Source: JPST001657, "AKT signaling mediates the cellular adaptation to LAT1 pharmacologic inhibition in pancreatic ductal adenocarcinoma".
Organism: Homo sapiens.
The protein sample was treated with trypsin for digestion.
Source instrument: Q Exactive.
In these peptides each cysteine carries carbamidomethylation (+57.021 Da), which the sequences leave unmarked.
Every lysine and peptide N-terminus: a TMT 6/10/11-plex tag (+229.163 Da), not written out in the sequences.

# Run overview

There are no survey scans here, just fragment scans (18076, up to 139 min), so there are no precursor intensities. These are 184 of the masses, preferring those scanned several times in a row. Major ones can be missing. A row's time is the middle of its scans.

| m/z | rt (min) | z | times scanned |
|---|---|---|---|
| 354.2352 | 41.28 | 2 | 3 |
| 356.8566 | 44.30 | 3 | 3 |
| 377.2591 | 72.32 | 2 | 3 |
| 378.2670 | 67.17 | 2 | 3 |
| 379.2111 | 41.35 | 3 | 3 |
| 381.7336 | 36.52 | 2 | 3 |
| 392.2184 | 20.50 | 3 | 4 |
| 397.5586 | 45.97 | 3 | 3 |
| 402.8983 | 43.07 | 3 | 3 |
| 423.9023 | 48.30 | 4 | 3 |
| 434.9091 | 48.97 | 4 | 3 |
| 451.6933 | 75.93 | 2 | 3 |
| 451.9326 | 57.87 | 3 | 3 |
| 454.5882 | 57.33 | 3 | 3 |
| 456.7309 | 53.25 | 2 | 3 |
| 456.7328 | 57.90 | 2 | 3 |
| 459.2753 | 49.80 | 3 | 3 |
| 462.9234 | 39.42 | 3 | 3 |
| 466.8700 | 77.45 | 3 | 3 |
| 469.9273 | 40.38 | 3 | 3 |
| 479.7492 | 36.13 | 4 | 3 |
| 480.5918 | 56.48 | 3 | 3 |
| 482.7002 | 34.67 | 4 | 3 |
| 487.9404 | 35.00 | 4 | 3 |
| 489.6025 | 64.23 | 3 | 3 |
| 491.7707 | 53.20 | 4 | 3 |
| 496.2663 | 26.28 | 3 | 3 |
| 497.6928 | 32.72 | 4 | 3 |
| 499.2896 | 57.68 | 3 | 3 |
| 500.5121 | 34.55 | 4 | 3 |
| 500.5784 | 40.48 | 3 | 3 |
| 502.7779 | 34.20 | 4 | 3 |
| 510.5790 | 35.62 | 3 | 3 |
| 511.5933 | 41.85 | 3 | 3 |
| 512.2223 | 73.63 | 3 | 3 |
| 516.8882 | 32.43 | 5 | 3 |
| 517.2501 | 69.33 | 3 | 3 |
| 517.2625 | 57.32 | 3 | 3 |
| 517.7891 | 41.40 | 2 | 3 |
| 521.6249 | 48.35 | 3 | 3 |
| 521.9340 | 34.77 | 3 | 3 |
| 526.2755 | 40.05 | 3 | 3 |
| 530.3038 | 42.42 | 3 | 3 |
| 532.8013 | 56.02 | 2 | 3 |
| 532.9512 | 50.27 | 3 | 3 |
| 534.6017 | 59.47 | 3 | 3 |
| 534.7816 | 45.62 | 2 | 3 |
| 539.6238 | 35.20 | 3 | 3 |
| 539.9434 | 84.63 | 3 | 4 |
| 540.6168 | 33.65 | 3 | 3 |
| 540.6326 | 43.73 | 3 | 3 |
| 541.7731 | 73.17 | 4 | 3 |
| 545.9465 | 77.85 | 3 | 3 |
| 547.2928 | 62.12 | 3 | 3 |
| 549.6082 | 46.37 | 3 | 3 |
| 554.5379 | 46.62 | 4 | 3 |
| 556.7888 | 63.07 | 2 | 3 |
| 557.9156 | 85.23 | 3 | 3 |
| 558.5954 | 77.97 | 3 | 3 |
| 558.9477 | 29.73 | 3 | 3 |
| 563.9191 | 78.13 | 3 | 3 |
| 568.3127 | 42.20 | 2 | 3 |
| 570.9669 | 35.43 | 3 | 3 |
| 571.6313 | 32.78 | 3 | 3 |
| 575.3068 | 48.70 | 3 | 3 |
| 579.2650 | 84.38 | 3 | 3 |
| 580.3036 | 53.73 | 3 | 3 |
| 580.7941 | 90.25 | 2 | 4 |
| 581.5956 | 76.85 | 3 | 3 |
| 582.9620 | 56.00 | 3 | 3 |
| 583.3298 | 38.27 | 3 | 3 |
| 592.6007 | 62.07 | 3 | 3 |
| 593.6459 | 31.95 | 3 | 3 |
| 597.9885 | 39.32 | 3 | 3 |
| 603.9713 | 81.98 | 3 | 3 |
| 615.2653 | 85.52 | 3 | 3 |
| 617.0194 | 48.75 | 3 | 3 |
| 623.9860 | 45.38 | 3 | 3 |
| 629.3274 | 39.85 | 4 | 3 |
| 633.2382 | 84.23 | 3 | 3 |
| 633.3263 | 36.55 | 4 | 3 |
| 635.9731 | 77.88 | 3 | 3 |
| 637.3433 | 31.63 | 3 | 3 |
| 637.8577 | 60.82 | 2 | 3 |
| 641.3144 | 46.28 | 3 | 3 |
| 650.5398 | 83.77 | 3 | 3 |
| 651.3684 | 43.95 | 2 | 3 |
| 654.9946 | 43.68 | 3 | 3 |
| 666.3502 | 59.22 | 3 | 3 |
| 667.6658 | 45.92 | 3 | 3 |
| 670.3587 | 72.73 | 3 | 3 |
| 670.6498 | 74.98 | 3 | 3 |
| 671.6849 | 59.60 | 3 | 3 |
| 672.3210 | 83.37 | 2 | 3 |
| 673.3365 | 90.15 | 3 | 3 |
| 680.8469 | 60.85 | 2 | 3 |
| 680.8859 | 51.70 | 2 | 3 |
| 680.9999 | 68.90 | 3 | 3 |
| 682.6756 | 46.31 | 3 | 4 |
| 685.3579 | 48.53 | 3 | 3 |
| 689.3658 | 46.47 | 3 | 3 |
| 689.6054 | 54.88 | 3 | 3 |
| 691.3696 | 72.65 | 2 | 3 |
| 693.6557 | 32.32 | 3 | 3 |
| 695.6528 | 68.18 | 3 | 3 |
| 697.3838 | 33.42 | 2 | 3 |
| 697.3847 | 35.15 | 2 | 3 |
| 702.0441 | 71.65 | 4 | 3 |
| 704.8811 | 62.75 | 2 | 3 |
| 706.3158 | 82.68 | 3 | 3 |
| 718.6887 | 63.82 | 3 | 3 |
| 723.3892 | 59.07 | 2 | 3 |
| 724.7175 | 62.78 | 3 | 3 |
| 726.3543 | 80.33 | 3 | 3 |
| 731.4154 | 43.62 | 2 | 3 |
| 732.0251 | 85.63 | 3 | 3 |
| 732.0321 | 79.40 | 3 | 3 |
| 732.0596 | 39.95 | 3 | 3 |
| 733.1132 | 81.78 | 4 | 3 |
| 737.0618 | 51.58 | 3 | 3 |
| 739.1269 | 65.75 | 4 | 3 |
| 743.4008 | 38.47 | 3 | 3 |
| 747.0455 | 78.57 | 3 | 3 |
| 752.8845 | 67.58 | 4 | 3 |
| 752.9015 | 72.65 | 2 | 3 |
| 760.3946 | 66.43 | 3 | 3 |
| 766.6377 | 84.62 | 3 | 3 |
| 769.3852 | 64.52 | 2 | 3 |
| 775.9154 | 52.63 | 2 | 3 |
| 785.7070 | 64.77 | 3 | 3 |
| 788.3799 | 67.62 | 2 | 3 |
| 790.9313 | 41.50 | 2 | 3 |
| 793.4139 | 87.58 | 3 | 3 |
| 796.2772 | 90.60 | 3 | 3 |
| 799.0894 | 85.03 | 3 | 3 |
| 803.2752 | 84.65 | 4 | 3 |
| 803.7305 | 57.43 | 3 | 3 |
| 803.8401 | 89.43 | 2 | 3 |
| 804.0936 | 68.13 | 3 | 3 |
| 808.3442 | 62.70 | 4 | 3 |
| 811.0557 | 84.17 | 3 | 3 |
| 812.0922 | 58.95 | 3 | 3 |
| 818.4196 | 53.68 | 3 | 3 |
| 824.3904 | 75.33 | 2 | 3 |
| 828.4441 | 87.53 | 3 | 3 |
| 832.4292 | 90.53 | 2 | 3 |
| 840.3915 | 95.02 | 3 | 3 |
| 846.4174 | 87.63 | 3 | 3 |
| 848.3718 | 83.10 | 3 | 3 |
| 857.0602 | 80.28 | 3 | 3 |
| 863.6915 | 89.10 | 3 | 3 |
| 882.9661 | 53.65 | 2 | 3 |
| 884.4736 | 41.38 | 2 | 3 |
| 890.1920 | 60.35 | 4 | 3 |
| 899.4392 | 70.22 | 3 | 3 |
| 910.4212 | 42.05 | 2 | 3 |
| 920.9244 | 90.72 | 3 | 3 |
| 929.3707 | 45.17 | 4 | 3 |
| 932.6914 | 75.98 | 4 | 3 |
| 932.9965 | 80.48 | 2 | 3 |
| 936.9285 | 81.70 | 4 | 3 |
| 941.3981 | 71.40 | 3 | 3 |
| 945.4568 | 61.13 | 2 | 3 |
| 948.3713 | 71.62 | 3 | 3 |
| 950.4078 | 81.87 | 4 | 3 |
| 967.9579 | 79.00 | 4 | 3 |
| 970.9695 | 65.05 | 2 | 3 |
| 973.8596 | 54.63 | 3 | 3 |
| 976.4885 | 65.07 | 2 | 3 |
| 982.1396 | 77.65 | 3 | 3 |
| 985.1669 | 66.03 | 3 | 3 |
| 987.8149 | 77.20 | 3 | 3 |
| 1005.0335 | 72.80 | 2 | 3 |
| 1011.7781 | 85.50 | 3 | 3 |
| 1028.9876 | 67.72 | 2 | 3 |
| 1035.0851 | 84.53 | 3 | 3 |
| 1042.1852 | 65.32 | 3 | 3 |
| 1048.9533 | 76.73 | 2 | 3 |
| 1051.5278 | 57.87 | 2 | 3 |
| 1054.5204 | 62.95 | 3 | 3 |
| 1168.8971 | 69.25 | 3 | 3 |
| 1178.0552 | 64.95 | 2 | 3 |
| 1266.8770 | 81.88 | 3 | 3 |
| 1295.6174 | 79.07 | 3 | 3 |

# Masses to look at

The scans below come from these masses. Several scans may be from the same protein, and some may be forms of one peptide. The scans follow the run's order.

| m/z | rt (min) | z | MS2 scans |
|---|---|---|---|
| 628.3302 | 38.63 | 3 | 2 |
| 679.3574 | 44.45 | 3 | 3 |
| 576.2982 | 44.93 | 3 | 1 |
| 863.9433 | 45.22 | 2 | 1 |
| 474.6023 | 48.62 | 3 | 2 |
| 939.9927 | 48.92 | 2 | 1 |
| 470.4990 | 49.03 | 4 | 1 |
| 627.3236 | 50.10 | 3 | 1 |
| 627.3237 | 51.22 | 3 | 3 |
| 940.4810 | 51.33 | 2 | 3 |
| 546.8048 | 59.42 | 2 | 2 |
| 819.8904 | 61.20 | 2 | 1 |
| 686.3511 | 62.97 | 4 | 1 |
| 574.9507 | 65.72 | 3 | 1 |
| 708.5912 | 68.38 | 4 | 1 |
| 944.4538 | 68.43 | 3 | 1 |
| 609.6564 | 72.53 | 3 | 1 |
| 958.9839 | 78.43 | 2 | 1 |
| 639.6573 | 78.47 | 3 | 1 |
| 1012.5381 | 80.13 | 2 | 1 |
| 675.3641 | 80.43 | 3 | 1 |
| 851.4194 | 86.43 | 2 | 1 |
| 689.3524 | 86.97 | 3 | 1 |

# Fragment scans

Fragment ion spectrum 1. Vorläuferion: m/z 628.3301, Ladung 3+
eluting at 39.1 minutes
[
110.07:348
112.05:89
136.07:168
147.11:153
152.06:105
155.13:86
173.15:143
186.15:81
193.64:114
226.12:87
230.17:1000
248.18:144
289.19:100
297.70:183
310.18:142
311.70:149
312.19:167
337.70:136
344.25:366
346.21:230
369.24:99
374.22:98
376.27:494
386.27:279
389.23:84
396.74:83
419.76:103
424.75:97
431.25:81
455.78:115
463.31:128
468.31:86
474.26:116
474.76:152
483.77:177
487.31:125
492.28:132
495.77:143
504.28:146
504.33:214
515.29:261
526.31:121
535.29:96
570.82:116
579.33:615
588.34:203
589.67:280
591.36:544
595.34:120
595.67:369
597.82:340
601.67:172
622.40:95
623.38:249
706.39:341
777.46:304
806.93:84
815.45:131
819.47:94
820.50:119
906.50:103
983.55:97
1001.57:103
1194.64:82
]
Annotated peaks:
y1 376.27
y2 504.33
y3 591.36
y4 706.39
y5 819.47
y6 906.50
b1 386.27
b1++ 193.64
b3 622.40
b3++ 311.70
y2-NH3 487.31
b2-NH3 468.31
b4-H3PO4++ 346.21
b5-H3PO4++ 396.74
b7-H3PO4++ 483.77
b9-H3PO4 1194.64
b9-H3PO4++ 597.82
precursor-H3PO4+++ 595.67
imm. H 110.07
cleaved tag 230.17
Top hit: RVHS(ph)TSSLDSQK
Match probability: 0.95
Next best: nothing close
Protein: Spatacsin (SPG11, Q96JI7)

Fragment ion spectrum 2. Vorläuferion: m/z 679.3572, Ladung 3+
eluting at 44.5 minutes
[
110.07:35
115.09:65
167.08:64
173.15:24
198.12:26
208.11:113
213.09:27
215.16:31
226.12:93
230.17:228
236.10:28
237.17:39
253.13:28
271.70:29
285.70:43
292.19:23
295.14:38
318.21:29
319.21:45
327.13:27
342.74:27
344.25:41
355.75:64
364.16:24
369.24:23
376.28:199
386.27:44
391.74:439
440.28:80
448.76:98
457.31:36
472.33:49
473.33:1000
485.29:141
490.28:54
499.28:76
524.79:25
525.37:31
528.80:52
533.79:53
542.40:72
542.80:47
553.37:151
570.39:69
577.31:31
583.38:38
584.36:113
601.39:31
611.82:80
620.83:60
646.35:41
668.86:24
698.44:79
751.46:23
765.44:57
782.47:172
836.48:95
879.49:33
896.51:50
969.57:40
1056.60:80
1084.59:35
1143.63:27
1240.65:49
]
Annotated peaks:
y1 376.28
y2 473.33
y2++ 237.17
y3 601.39
y4 698.44
b1 386.27
b2 457.31
b3 570.39
b3++ 285.70
b5 782.47
b5++ 391.74
b6 896.51
b6++ 448.76
b7++ 499.28
y3-H2O 583.38
y3-NH3 584.36
b2-NH3 440.28
b3-NH3 553.37
b5-NH3 765.44
b6-NH3 879.49
b7-H2O++ 490.28
b8-H3PO4++ 533.79
b9-H3PO4++ 577.31
b10-H3PO4 1240.65
b10-H3PO4++ 620.83
a3 542.40
internal PQ-CO 198.12
internal PN(deam) 213.09
internal PQ 226.12
internal PN(deam)N 327.13
cleaved tag 230.17
Top hit: RALPN(deam)NTS(ph)SSPQPK
Match probability: 0.80
Next best: nothing close
Protein: Cellular tumor antigen p53 (TP53, P04637), if the peptide is right

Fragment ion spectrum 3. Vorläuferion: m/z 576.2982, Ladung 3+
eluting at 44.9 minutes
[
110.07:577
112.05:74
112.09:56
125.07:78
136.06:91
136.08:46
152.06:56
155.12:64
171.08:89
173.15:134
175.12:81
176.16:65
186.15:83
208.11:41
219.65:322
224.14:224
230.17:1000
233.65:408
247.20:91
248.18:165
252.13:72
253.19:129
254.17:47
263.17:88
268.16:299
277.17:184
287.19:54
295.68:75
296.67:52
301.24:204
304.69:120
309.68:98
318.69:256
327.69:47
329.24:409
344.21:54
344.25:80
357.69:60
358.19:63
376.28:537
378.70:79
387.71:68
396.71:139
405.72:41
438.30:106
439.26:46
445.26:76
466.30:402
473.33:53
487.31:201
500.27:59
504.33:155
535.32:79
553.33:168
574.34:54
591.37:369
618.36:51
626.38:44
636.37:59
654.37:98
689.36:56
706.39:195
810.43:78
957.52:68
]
Against scan 1, the neutral mass is about 156.10 Da lighter. Recurring here: that scan's y1, y2, y3 and y4. Shifted by that mass, divided by the ion's charge: that scan's b3 to 466.30 (b2 here), b3++ to 233.65 (b2++ here).
Annotated peaks:
y1 376.28
y2 504.33
y3 591.37
y4 706.39
b1 329.24
b2 466.30
b2++ 233.65
b3 553.33
b3++ 277.17
b4 654.37
b4++ 327.69
y2-NH3 487.31
y3-NH3 574.34
y4-NH3 689.36
b3-H2O 535.32
b3-H2O++ 268.16
b4-H2O 636.37
b4-H2O++ 318.69
b6-H3PO4 810.43
b6-H3PO4++ 405.72
a1 301.24
a2 438.30
a4 626.38
imm. H 110.07
cleaved tag 230.17
Top hit: VHSTS(ph)SLDSQK
Match probability: 0.50
Next best: VHSTSS(ph)LDSQK - 0.35; VHST(ph)SSLDSQK - 0.10
Positional isomers that this scan does not fully resolve.
Protein: Spatacsin (SPG11, Q96JI7)

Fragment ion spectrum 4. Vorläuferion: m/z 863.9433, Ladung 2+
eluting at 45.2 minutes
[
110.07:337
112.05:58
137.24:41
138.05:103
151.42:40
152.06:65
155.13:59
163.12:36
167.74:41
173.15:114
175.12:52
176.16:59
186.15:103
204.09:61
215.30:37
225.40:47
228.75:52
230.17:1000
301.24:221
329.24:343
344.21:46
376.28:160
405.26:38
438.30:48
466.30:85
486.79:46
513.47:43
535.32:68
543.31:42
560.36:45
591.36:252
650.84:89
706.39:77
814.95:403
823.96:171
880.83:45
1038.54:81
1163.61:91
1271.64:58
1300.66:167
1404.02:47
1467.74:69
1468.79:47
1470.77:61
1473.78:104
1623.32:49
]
Relative to scan 1, the neutral mass is about 156.10 Da lighter. Recurring here: scan 1's y1, y3 and y4. Moved by the same mass: scan 1's b3 to 466.30 (b2 here).
Annotated peaks:
y1 376.28
y3 591.36
y4 706.39
b1 329.24
b2 466.30
y9-H3PO4 1163.61
y10-H3PO4 1300.66
y10-H3PO4++ 650.84
b3-H3PO4 535.32
b8-H3PO4 1038.54
a1 301.24
a2 438.30
precursor-H3PO4++ 814.95
imm. H 110.07
cleaved tag 230.17
Top hit: VHS(ph)TSSLDSQK
Match probability: 0.55
Next best: VHSTS(ph)SLDSQK - 0.15; VHST(ph)SSLDSQK - 0.15; VHSTSS(ph)LDSQK - 0.10
Positional isomers that this scan does not fully resolve.
Protein: Spatacsin (SPG11, Q96JI7)

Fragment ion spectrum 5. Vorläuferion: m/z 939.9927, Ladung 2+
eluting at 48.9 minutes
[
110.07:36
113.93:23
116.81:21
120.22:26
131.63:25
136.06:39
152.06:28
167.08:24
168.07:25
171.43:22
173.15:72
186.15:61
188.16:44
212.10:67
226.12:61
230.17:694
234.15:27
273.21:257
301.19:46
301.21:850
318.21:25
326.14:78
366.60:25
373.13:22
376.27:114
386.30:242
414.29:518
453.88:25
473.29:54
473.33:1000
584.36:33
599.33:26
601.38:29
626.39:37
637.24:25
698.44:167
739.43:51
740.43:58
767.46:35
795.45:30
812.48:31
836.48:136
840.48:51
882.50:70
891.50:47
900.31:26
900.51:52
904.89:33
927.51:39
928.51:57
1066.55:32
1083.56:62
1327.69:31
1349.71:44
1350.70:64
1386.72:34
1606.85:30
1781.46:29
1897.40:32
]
Annotated peaks:
y1 376.27
y2 473.33
y3 601.38
y4 698.44
b1 301.21
b2 414.29
b5 739.43
b6 840.48
b7 927.51
y3-NH3 584.36
y5-H3PO4 767.46
b9-H3PO4 1083.56
a1 273.21
a2 386.30
a6 812.48
internal PN 212.10
internal PQ 226.12
internal PNN 326.14
cleaved tag 230.17
Top hit: ALPNNTSSS(ph)PQPK
Match probability: 0.85
Next best: ALPNNTSS(ph)SPQPK - 0.15
Positional isomers that this scan does not fully resolve.
Protein: Cellular tumor antigen p53 (TP53, P04637)

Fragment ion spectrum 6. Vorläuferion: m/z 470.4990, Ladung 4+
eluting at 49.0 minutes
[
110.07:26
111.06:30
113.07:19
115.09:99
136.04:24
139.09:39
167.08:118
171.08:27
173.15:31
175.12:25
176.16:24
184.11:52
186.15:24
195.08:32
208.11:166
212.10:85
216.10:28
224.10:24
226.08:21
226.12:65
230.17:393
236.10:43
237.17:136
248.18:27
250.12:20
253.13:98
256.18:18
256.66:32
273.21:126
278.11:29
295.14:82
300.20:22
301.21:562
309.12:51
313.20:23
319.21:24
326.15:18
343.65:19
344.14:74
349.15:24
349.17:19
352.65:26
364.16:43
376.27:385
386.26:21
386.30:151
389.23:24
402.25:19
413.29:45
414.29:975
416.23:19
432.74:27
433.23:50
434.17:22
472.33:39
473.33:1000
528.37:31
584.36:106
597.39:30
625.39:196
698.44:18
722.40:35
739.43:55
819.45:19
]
The same neutral mass as scan 5, at another charge and at about the same time. Recurring here: scan 5's b1, b2, b5, y1, y2 and y4.
Annotated peaks:
y1 376.27
y2 473.33
y2++ 237.17
y4 698.44
b1 301.21
b2 414.29
b4 625.39
b5 739.43
y3-NH3 584.36
b5-NH3 722.40
a1 273.21
a2 386.30
a4 597.39
internal PN-CO 184.11
internal PN 212.10
internal NT 216.10
internal PQ 226.12
internal PNN 326.15
cleaved tag 230.17
Top hit: ALPNNTSSS(ph)PQPK
Match probability: 0.50
Next best: ALPNNTS(ph)SSPQPK - 0.20; ALPNNTSS(ph)SPQPK - 0.15; ALPNNT(ph)SSSPQPK - 0.10
Positional isomers that this scan does not fully resolve.
Protein: Cellular tumor antigen p53 (TP53, P04637)

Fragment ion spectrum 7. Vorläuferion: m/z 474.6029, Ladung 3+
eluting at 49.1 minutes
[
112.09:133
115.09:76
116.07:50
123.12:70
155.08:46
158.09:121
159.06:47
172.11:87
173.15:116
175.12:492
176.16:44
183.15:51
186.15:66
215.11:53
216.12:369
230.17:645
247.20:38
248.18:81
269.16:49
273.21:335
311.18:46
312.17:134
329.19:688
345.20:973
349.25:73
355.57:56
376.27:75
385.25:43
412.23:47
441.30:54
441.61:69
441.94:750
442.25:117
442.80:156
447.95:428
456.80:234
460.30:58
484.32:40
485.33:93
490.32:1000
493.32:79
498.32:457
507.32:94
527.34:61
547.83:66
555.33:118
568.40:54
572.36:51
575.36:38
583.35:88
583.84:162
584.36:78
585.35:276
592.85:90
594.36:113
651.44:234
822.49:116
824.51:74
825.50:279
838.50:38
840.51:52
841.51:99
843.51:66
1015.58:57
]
Annotated peaks:
y1 175.12
y3 329.19
b1 345.20
b2 442.25
b3 555.33
b4++ 456.80
y1-NH3 158.09
y2-NH3 215.11
y3-H2O 311.18
y3-NH3 312.17
y4-H3PO4 412.23
y5-H3PO4++ 385.25
y7-H3PO4++ 490.32
b5-H3PO4++ 498.32
b7-H3PO4++ 575.36
a3 527.34
precursor-H3PO4+++ 441.94
internal PG 155.08
internal PLK 568.40
imm. R-NH3 112.09
cleaved tag 230.17
Top hit: DPLKT(ph)PGR
Match probability: 0.99
Next best: nothing close
Protein: Aladin (AAAS, Q9NRG9)

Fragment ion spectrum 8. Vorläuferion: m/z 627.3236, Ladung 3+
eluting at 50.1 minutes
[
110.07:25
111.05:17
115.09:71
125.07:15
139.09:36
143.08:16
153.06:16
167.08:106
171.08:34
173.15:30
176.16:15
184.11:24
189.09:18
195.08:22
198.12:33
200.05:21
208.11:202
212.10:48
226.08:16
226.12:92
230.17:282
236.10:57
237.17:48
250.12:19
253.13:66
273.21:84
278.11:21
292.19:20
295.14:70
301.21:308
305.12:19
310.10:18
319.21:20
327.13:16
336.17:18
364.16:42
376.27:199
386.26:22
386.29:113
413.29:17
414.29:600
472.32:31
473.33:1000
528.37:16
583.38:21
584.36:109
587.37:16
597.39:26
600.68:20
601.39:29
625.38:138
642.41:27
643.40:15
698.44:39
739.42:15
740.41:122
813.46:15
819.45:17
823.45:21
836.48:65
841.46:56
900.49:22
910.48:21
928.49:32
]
Compared with scan 5, the neutral mass is about 0.98 Da heavier. Shared peaks include that scan's b1, b2, y1, y2, y3 and y4. Shifted by that mass: scan 5's b5 to 740.41, b6 to 841.46.
Annotated peaks:
y1 376.27
y2 473.33
y2++ 237.17
y3 601.39
y4 698.44
b1 301.21
b2 414.29
b4 625.38
b5 740.41
b6 841.46
y3-H2O 583.38
y3-NH3 584.36
b6-H2O 823.45
b7-H3PO4 910.48
a1 273.21
a2 386.29
a4 597.39
a6 813.46
internal PN-CO 184.11
internal PQ-CO 198.12
internal PN 212.10
internal PQ 226.12
internal PNN(deam) 327.13
cleaved tag 230.17
Top hit: ALPNN(deam)TS(ph)SSPQPK
Match probability: 0.85
Next best: nothing close
Protein: Cellular tumor antigen p53 (TP53, P04637)

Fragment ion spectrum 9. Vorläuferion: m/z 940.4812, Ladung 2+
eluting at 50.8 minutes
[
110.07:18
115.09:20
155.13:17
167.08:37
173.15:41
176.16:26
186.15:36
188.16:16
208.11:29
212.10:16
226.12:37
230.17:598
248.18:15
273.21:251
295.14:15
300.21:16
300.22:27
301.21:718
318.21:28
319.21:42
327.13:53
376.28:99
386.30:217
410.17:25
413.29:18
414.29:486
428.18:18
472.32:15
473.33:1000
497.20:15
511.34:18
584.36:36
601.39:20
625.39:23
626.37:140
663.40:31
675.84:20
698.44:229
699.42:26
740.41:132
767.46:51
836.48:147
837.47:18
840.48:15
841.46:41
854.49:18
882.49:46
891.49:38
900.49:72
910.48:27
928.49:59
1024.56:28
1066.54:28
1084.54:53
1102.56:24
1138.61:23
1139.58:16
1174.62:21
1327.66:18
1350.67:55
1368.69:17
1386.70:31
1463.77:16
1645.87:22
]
Same neutral mass as scan 8, at another charge. A modification may sit on another residue here, which would move the fragments between the two sites. The peaks in common include scan 8's b1, b2, b5, b6, y1, y2, y3 and y4.
Annotated peaks:
y1 376.28
y2 473.33
y3 601.39
y4 698.44
b1 301.21
b2 414.29
b3 511.34
b4 626.37
b5 740.41
b6 841.46
y3-NH3 584.36
y5-H2O 767.46
y6-H2O 854.49
y11-H3PO4 1368.69
b7-H3PO4 910.48
b9-H3PO4 1084.54
a1 273.21
a2 386.30
precursor-H3PO4++ 891.49
internal PQ 226.12
internal PN(deam)N 327.13
internal PN(deam)NT 428.18
cleaved tag 230.17
Top hit: ALPN(deam)NTS(ph)SSPQPK
Match probability: 0.70
Next best: ALPNN(deam)TS(ph)SSPQPK - 0.20
Protein: Cellular tumor antigen p53 (TP53, P04637)

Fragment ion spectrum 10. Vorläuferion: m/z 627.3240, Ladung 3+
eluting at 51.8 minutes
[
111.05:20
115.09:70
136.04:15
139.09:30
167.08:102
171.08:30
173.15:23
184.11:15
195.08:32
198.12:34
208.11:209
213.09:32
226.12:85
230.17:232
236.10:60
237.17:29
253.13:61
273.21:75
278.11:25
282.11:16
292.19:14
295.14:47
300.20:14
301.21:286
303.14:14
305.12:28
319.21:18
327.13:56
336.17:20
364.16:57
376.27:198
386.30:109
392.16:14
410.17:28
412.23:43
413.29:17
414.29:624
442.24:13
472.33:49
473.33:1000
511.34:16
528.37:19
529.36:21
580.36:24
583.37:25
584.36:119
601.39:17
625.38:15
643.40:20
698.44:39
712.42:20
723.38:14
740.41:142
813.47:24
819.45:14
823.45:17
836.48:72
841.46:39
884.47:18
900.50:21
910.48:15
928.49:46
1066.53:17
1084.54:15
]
Same precursor as scan 8, but 2 min later. A modification may sit on another residue here, which would move the fragments between the two sites. Recurring here: scan 8's b1, b2, b5, y1, y2, y2++, y3 and y4.
Annotated peaks:
y1 376.27
y2 473.33
y2++ 237.17
y3 601.39
y4 698.44
b1 301.21
b2 414.29
b3 511.34
b5 740.41
y3-H2O 583.37
y3-NH3 584.36
b5-NH3 723.38
b6-H3PO4 823.45
b7-H3PO4 910.48
b9-H3PO4 1084.54
a1 273.21
a2 386.30
a5 712.42
internal PQ-CO 198.12
internal PQ 226.12
internal PNN(deam) 327.13
cleaved tag 230.17
Top hit: ALPNN(deam)T(ph)SSSPQPK
Match probability: 0.80
Next best: nothing close
Protein: Cellular tumor antigen p53 (TP53, P04637), if the peptide is right

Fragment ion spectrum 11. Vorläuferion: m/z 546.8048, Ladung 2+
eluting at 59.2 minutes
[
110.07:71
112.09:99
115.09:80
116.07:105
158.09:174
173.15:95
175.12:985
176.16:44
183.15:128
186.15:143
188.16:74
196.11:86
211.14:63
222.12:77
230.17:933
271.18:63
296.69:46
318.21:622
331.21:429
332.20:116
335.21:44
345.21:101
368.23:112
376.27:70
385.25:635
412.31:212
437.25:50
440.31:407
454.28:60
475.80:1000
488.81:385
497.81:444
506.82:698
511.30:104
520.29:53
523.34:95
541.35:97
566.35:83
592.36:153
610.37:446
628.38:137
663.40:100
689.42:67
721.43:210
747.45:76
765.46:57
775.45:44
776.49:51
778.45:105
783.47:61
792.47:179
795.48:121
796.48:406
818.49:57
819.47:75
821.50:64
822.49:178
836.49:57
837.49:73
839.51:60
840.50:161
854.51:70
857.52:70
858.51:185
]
Annotated peaks:
y1 175.12
y3 385.25
b2 440.31
b3 541.35
y1-NH3 158.09
y2-NH3 271.18
y3-NH3 368.23
y4-H3PO4 454.28
b3-H2O 523.34
b4-H3PO4 610.37
a2 412.31
precursor-H3PO4++ 497.81
imm. R-NH3 112.09
cleaved tag 230.17
Top hit: PLTS(ph)PLR
Match probability: 0.60
Next best: nothing close

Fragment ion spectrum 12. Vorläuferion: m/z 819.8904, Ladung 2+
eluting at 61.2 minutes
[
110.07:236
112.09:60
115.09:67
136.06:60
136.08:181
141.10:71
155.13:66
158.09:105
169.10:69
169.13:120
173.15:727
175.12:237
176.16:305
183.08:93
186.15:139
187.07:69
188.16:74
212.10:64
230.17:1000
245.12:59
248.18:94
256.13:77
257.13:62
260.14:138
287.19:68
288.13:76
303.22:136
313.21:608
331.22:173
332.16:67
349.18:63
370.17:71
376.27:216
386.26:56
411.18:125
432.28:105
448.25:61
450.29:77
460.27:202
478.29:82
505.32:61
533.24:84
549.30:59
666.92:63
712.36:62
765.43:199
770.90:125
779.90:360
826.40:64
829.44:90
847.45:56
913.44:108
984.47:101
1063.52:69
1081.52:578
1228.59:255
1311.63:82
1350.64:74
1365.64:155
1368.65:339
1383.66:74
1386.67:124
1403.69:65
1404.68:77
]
Annotated peaks:
y1 175.12
y3 349.18
y4 448.25
y5 549.30
y6 712.36
y7 826.40
y8 913.44
y9 984.47
y10 1081.52
y11 1228.59
b1 411.18
y1-NH3 158.09
y2-NH3 245.12
y3-NH3 332.16
y10-H2O 1063.52
b2-H3PO4 460.27
b6-H3PO4 829.44
precursor-H3PO4++ 770.90
internal PAS 256.13
internal PASN 370.17
internal PASNY 533.24
imm. R-NH3 112.09
imm. Y 136.08
cleaved tag 230.17
Top hit: T(ph)FPASNYTVSSR
Match probability: 0.99
Next best: nothing close
Protein: Serine/threonine-protein kinase LATS1 (LATS1, O95835)

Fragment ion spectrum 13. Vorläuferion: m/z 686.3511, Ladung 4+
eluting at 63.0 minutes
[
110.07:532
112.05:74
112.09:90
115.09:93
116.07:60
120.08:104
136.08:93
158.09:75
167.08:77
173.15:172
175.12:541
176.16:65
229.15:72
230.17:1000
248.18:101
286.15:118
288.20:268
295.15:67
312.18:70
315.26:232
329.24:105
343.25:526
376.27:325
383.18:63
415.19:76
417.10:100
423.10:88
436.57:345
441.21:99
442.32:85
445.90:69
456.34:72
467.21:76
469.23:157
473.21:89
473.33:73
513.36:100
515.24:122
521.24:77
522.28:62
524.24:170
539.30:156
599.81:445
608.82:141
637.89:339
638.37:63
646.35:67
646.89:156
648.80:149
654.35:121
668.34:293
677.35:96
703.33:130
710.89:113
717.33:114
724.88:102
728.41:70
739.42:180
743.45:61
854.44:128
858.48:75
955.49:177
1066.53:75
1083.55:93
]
Annotated peaks:
y1 175.12
y2 312.18
y4 539.30
y5 638.37
y6 739.42
y7 854.44
y8 955.49
y9 1083.55
b1 329.24
b2 442.32
b3 513.36
b5 743.45
b6 858.48
b9++ 648.80
b10++ 717.33
y1-NH3 158.09
y2-NH3 295.15
y4-NH3 522.28
y9-NH3 1066.53
b9-H3PO4++ 599.81
b10-H3PO4++ 668.34
b11-H3PO4++ 724.88
imm. H 110.07
imm. R-NH3 112.09
cleaved tag 230.17
Top hit: VLATEDRS(ph)DHLIQTDTVNLHR
Match probability: 0.95
Next best: nothing close
Protein: Ras-related protein Rab-9A (RAB9A, P51151)

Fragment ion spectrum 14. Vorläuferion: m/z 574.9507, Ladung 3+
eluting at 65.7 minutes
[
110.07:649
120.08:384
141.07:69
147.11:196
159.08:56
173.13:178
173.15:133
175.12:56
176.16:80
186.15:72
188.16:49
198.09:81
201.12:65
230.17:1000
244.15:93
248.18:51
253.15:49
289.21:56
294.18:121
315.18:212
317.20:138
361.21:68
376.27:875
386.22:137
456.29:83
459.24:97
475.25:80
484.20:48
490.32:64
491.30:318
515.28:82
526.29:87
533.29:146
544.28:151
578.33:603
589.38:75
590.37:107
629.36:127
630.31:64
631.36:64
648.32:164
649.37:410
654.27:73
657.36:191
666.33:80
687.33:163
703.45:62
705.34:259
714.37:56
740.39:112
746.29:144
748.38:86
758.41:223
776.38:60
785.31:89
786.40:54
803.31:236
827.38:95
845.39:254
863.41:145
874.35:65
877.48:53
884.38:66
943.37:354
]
Annotated peaks:
y1 376.27
y2 491.30
y3 578.33
y4 649.37
b1 317.20
b2 484.20
b4 746.29
b5 803.31
b6 874.35
y4-H2O 631.36
b2-H3PO4 386.22
b3-H3PO4 533.29
b4-H3PO4 648.32
b5-H3PO4 705.34
b5-H2O 785.31
b6-H3PO4 776.38
b7-H3PO4 863.41
b7-H2O 943.37
a1 289.21
internal AS-H2O 141.07
internal AS 159.08
internal SL-CO 173.13
internal SL 201.12
imm. F 120.08
cleaved tag 230.17
Top hit: SS(ph)FDGASLASDK
Match probability: 0.98
Next best: nothing close
Protein: GRAM domain-containing protein 2B (GRAMD2B, Q96HH9)

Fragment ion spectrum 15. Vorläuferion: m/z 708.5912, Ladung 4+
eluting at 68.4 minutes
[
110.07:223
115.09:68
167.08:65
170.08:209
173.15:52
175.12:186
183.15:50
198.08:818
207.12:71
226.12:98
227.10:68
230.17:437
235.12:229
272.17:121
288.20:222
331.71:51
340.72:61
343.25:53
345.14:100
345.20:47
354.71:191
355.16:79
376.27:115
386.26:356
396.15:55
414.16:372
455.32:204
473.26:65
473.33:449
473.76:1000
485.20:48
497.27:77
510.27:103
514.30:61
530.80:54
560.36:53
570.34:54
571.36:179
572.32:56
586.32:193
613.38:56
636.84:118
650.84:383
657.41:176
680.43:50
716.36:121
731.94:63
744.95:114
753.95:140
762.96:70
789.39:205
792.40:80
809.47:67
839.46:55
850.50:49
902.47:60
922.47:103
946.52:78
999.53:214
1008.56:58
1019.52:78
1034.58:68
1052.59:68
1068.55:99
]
Annotated peaks:
y1 175.12
y2 288.20
y4 514.30
y7 789.39
y8 902.47
y9 999.53
b1 345.20
b4 946.52
b4++ 473.76
b6++ 586.32
b7++ 650.84
b8++ 716.36
y4-NH3 497.27
y10-H3PO4 1068.55
internal PQE 355.16
imm. H 110.07
cleaved tag 230.17
Top hit: DKEDPQEMPHS(ph)PLGSMPEIR
Match probability: 0.99
Next best: nothing close
Protein: Sp110 nuclear body protein (SP110, Q9HB58)

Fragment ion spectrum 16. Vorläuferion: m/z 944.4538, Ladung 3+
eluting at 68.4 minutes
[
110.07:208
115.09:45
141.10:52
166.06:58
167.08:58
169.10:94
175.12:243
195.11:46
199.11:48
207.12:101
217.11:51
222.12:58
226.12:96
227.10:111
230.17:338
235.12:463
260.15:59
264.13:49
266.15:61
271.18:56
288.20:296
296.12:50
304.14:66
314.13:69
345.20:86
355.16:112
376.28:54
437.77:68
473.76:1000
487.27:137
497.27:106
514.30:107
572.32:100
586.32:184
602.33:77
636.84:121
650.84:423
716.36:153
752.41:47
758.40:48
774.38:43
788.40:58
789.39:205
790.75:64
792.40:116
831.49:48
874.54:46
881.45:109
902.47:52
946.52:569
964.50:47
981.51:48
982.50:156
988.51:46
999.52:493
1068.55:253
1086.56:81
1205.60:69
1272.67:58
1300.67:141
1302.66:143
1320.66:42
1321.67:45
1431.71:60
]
Same neutral mass as scan 15, at another charge and at about the same time. Shared peaks include that scan's b7++, b8++, y1, y2, y4, y7, y8 and y9.
Annotated peaks:
y1 175.12
y2 288.20
y4 514.30
y7 789.39
y8 902.47
y9 999.52
b1 345.20
b3 831.49
b4 946.52
b4++ 473.76
b6++ 586.32
b7 1300.67
b7++ 650.84
b8 1431.71
b8++ 716.36
y2-NH3 271.18
y4-NH3 497.27
y9-H2O 981.51
y9-NH3 982.50
y10-H3PO4 1068.55
y11-H3PO4 1205.60
y12-H3PO4 1302.66
internal PE-CO 199.11
internal PH-CO 207.12
internal PQ 226.12
internal PE 227.10
internal PH 235.12
internal PQE 355.16
internal KED 602.33
imm. H 110.07
cleaved tag 230.17
Top hit: DKEDPQEMPHS(ph)PLGSMPEIR
Match probability: 0.99
Next best: nothing close
Protein: Sp110 nuclear body protein (SP110, Q9HB58)

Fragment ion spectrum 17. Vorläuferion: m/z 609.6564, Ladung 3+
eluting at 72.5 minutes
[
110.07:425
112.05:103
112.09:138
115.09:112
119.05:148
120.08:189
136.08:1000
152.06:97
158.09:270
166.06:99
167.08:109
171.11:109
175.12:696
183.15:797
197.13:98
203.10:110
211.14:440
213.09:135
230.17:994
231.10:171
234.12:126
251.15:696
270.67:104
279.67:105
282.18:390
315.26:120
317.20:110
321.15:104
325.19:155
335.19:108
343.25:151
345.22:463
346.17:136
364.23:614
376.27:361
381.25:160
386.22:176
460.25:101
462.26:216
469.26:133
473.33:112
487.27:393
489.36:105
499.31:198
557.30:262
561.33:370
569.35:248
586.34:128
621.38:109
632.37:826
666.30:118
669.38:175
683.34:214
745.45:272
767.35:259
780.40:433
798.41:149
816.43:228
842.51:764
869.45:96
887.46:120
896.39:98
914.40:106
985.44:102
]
Annotated peaks:
y1 175.12
y4 462.26
y5 561.33
y6 632.37
y7 745.45
y8 842.51
b1 317.20
b6 914.40
b7 985.44
y1-NH3 158.09
y3-NH3 346.17
b2-H3PO4 386.22
b3-H3PO4 487.27
b4-H3PO4 586.34
b4-H2O 666.30
b5-H2O 767.35
b6-H3PO4 816.43
b6-H2O 896.39
b7-H3PO4 887.46
internal API 282.18
internal PIAV 381.25
imm. R-NH3 112.09
cleaved tag 230.17
Top hit: SS(ph)TVTEAPIAVVTSR
Match probability: 0.85
Next best: SST(ph)VTEAPIAVVTSR - 0.10
Positional isomers that this scan does not fully resolve.
Protein: Serine/threonine-protein kinase Nek9 (NEK9, Q8TD19)

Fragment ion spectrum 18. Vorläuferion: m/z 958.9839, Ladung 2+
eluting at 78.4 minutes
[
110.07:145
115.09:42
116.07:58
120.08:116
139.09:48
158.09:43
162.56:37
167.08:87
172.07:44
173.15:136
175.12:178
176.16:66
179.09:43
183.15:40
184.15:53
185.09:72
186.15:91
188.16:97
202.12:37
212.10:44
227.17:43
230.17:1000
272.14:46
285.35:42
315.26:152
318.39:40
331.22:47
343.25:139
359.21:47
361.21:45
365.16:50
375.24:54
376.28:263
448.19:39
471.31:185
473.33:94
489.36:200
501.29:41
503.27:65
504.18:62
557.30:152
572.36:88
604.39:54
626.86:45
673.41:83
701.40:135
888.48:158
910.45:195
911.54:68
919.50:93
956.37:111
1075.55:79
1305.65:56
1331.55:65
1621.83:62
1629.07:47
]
Annotated peaks:
y1 175.12
y3 375.24
b1 343.25
b2 471.31
b3 572.36
b4 701.40
b6 911.54
y1-NH3 158.09
a1 315.26
a4 673.41
imm. F 120.08
cleaved tag 230.17
Top hit: LQTEPLST(ph)SFEISR
Match probability: 0.35
Next best: LQTEPLS(ph)TSFEISR - 0.30; LQTEPLSTS(ph)FEISR - 0.30
Positional isomers that this scan does not fully resolve.
Protein: Kinesin-like protein KIF20B (KIF20B, Q96Q89)

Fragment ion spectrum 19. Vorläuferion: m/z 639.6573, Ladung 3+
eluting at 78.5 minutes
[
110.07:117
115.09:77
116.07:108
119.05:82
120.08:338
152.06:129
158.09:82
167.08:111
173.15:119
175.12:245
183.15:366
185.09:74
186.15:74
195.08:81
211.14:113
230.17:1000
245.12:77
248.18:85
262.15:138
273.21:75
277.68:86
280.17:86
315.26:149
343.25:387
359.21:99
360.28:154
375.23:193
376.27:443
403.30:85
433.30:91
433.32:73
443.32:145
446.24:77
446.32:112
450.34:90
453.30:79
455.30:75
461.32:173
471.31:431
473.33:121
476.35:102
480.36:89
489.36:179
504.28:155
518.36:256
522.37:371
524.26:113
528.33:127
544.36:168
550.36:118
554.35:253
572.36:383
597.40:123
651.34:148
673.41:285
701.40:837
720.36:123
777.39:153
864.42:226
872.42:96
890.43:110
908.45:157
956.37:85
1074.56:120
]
Annotated peaks:
y1 175.12
y2 262.15
y3 375.23
y4 504.28
y5 651.34
b1 343.25
b2 471.31
b3 572.36
b4 701.40
y1-NH3 158.09
y2-NH3 245.12
y6-H3PO4 720.36
y8-H3PO4 908.45
b2-H2O 453.30
b3-H2O 554.35
a1 315.26
a2 443.32
a3 544.36
a4 673.41
imm. F 120.08
cleaved tag 230.17
Top hit: LQTEPLSTS(ph)FEISR
Match probability: 0.80
Next best: LQTEPLS(ph)TSFEISR - 0.10; LQTEPLST(ph)SFEISR - 0.05
Positional isomers that this scan does not fully resolve.
Protein: Kinesin-like protein KIF20B (KIF20B, Q96Q89)

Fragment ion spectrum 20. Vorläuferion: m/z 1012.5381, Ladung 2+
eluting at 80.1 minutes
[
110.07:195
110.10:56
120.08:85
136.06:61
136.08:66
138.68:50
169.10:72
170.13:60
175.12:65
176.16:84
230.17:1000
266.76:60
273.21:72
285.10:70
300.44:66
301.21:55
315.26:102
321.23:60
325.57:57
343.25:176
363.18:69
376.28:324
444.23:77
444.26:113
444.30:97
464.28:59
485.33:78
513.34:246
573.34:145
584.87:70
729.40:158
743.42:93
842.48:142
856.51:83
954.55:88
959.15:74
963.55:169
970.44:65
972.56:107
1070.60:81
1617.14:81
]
Annotated peaks:
y1 376.28
y2 513.34
y4 743.42
y5 856.51
b1 343.25
b2 444.30
b3 573.34
b5-H3PO4 729.40
b6-H3PO4 842.48
b8-H3PO4 1070.60
a1 315.26
precursor-H3PO4++ 963.55
imm. H 110.07
cleaved tag 230.17
Top hit: ITESS(ph)LVEITEHK
Match probability: 0.65
Next best: ITES(ph)SLVEITEHK - 0.30
Positional isomers that this scan does not fully resolve.
Protein: Protein SCAF11 (SCAF11, Q99590)

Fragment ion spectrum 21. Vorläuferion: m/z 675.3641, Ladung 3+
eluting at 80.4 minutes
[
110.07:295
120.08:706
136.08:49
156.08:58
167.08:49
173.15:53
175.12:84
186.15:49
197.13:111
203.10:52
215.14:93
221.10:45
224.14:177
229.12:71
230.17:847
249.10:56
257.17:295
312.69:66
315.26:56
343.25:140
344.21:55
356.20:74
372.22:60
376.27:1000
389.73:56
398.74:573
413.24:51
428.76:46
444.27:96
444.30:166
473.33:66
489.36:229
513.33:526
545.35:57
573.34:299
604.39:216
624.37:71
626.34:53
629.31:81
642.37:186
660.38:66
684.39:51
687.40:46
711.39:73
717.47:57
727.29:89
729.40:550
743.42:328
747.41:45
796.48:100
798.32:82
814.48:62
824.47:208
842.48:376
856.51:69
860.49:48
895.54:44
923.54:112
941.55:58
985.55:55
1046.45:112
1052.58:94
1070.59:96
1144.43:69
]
Annotated peaks:
y1 376.27
y2 513.33
y2++ 257.17
y3 642.37
y4 743.42
y4++ 372.22
y5 856.51
y5++ 428.76
y6 985.55
b1 343.25
b2 444.30
b3 573.34
b4 660.38
y3-H2O 624.37
y3-H2O++ 312.69
b5-H3PO4 729.40
b6-H3PO4 842.48
b7-H3PO4 941.55
b8-H3PO4 1070.59
a1 315.26
a3 545.35
internal IT-H2O 197.13
internal IT 215.14
internal VE 229.12
imm. H 110.07
cleaved tag 230.17
Top hit: ITESS(ph)LVEITEHK
Match probability: 0.95
Next best: nothing close
Protein: Protein SCAF11 (SCAF11, Q99590)

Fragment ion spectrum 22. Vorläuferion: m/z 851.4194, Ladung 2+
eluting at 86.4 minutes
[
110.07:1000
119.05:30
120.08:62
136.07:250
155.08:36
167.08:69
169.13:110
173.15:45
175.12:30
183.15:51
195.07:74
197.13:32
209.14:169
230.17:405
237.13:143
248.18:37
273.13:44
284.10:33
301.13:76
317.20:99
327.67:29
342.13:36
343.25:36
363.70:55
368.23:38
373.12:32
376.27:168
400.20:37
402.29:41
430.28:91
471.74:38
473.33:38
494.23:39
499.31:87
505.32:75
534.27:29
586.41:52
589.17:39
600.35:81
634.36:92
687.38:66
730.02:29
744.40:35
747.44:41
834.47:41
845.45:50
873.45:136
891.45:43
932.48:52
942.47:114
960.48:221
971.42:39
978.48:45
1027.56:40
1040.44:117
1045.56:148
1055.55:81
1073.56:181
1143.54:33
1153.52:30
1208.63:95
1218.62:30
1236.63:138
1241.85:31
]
Annotated peaks: -
Top hit: unknown

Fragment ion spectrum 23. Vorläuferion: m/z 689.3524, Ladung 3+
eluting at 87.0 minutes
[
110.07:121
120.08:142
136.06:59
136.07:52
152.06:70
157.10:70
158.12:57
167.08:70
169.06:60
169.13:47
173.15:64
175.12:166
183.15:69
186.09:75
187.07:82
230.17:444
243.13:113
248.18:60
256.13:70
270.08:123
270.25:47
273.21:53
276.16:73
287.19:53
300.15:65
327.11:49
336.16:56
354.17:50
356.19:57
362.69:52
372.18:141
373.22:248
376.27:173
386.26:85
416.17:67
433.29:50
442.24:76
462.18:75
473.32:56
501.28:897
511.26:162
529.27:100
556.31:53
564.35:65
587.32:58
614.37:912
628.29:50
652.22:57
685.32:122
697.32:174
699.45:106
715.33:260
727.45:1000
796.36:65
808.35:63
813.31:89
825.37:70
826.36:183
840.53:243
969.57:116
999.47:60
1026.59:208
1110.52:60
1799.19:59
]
Annotated peaks:
y1 175.12
y2 276.16
y3 373.22
y7 813.31
b1 287.19
b2 386.26
b3 501.28
b4 614.37
b5 727.45
b6 840.53
b7 969.57
b8 1026.59
y3-NH3 356.19
y4-H3PO4 442.24
y5-H3PO4 529.27
y7-H3PO4 715.33
y8-H2O++ 462.18
y10-H3PO4 999.47
a5 699.45
internal GV 157.10
internal EG-H2O 169.06
internal QG 186.09
internal EG 187.07
internal LE 243.13
internal LEG 300.15
cleaved tag 230.17
Top hit: GVDLLLEGVQGESS(ph)PTR
Match probability: 0.90
Next best: GVDLLLEGVQGES(ph)SPTR - 0.05
Positional isomers that this scan does not fully resolve.
Protein: Ribosomal protein S6 kinase delta-1 (RPS6KC1, Q96S38)

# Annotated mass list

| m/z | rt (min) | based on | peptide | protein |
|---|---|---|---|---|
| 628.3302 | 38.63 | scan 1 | RVHS(ph)TSSLDSQK | SPG11 |
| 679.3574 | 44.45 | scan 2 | RALPN(deam)NTS(ph)SSPQPK (uncertain) | TP53, if the peptide is right |
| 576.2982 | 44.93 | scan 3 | VHSTS(ph)SLDSQK (site uncertain) | SPG11 |
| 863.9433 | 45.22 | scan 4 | VHS(ph)TSSLDSQK (site uncertain) | SPG11 |
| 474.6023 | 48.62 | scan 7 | DPLKT(ph)PGR | AAAS |
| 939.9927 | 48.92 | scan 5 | ALPNNTSSS(ph)PQPK (site uncertain) | TP53 |
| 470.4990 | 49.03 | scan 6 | ALPNNTSSS(ph)PQPK (site uncertain) | TP53 |
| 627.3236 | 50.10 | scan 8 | ALPNN(deam)TS(ph)SSPQPK | TP53 |
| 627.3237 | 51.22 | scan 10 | ALPNN(deam)T(ph)SSSPQPK (uncertain) | TP53, if the peptide is right |
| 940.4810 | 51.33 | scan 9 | ALPN(deam)NTS(ph)SSPQPK (uncertain) | TP53 |
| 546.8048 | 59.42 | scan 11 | PLTS(ph)PLR (uncertain) | - |
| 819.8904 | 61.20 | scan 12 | T(ph)FPASNYTVSSR | LATS1 |
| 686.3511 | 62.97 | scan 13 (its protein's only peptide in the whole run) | VLATEDRS(ph)DHLIQTDTVNLHR | RAB9A (rests on one peptide) |
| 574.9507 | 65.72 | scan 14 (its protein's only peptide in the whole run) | SS(ph)FDGASLASDK | GRAMD2B (rests on one peptide) |
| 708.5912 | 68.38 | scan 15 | DKEDPQEMPHS(ph)PLGSMPEIR | SP110 |
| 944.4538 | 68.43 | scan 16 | DKEDPQEMPHS(ph)PLGSMPEIR | SP110 |
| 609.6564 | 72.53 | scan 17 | SS(ph)TVTEAPIAVVTSR (site uncertain) | NEK9 |
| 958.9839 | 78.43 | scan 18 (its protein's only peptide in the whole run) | LQTEPLST(ph)SFEISR (site uncertain) | KIF20B (rests on one peptide) |
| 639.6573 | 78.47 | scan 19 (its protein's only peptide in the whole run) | LQTEPLSTS(ph)FEISR (site uncertain) | KIF20B (rests on one peptide) |
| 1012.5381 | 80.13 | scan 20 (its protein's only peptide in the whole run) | ITESS(ph)LVEITEHK (site uncertain) | SCAF11 (rests on one peptide) |
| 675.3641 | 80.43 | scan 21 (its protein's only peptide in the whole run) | ITESS(ph)LVEITEHK | SCAF11 (rests on one peptide) |
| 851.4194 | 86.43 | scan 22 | unknown | - |
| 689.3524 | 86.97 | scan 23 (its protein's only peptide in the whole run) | GVDLLLEGVQGESS(ph)PTR (site uncertain) | RPS6KC1 (rests on one peptide) |

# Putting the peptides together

- Scans 1, 3 and 4: 2 peptides of Spatacsin (SPG11, Q96JI7). These scans cover residues 1952-1963 of its 2443 residues.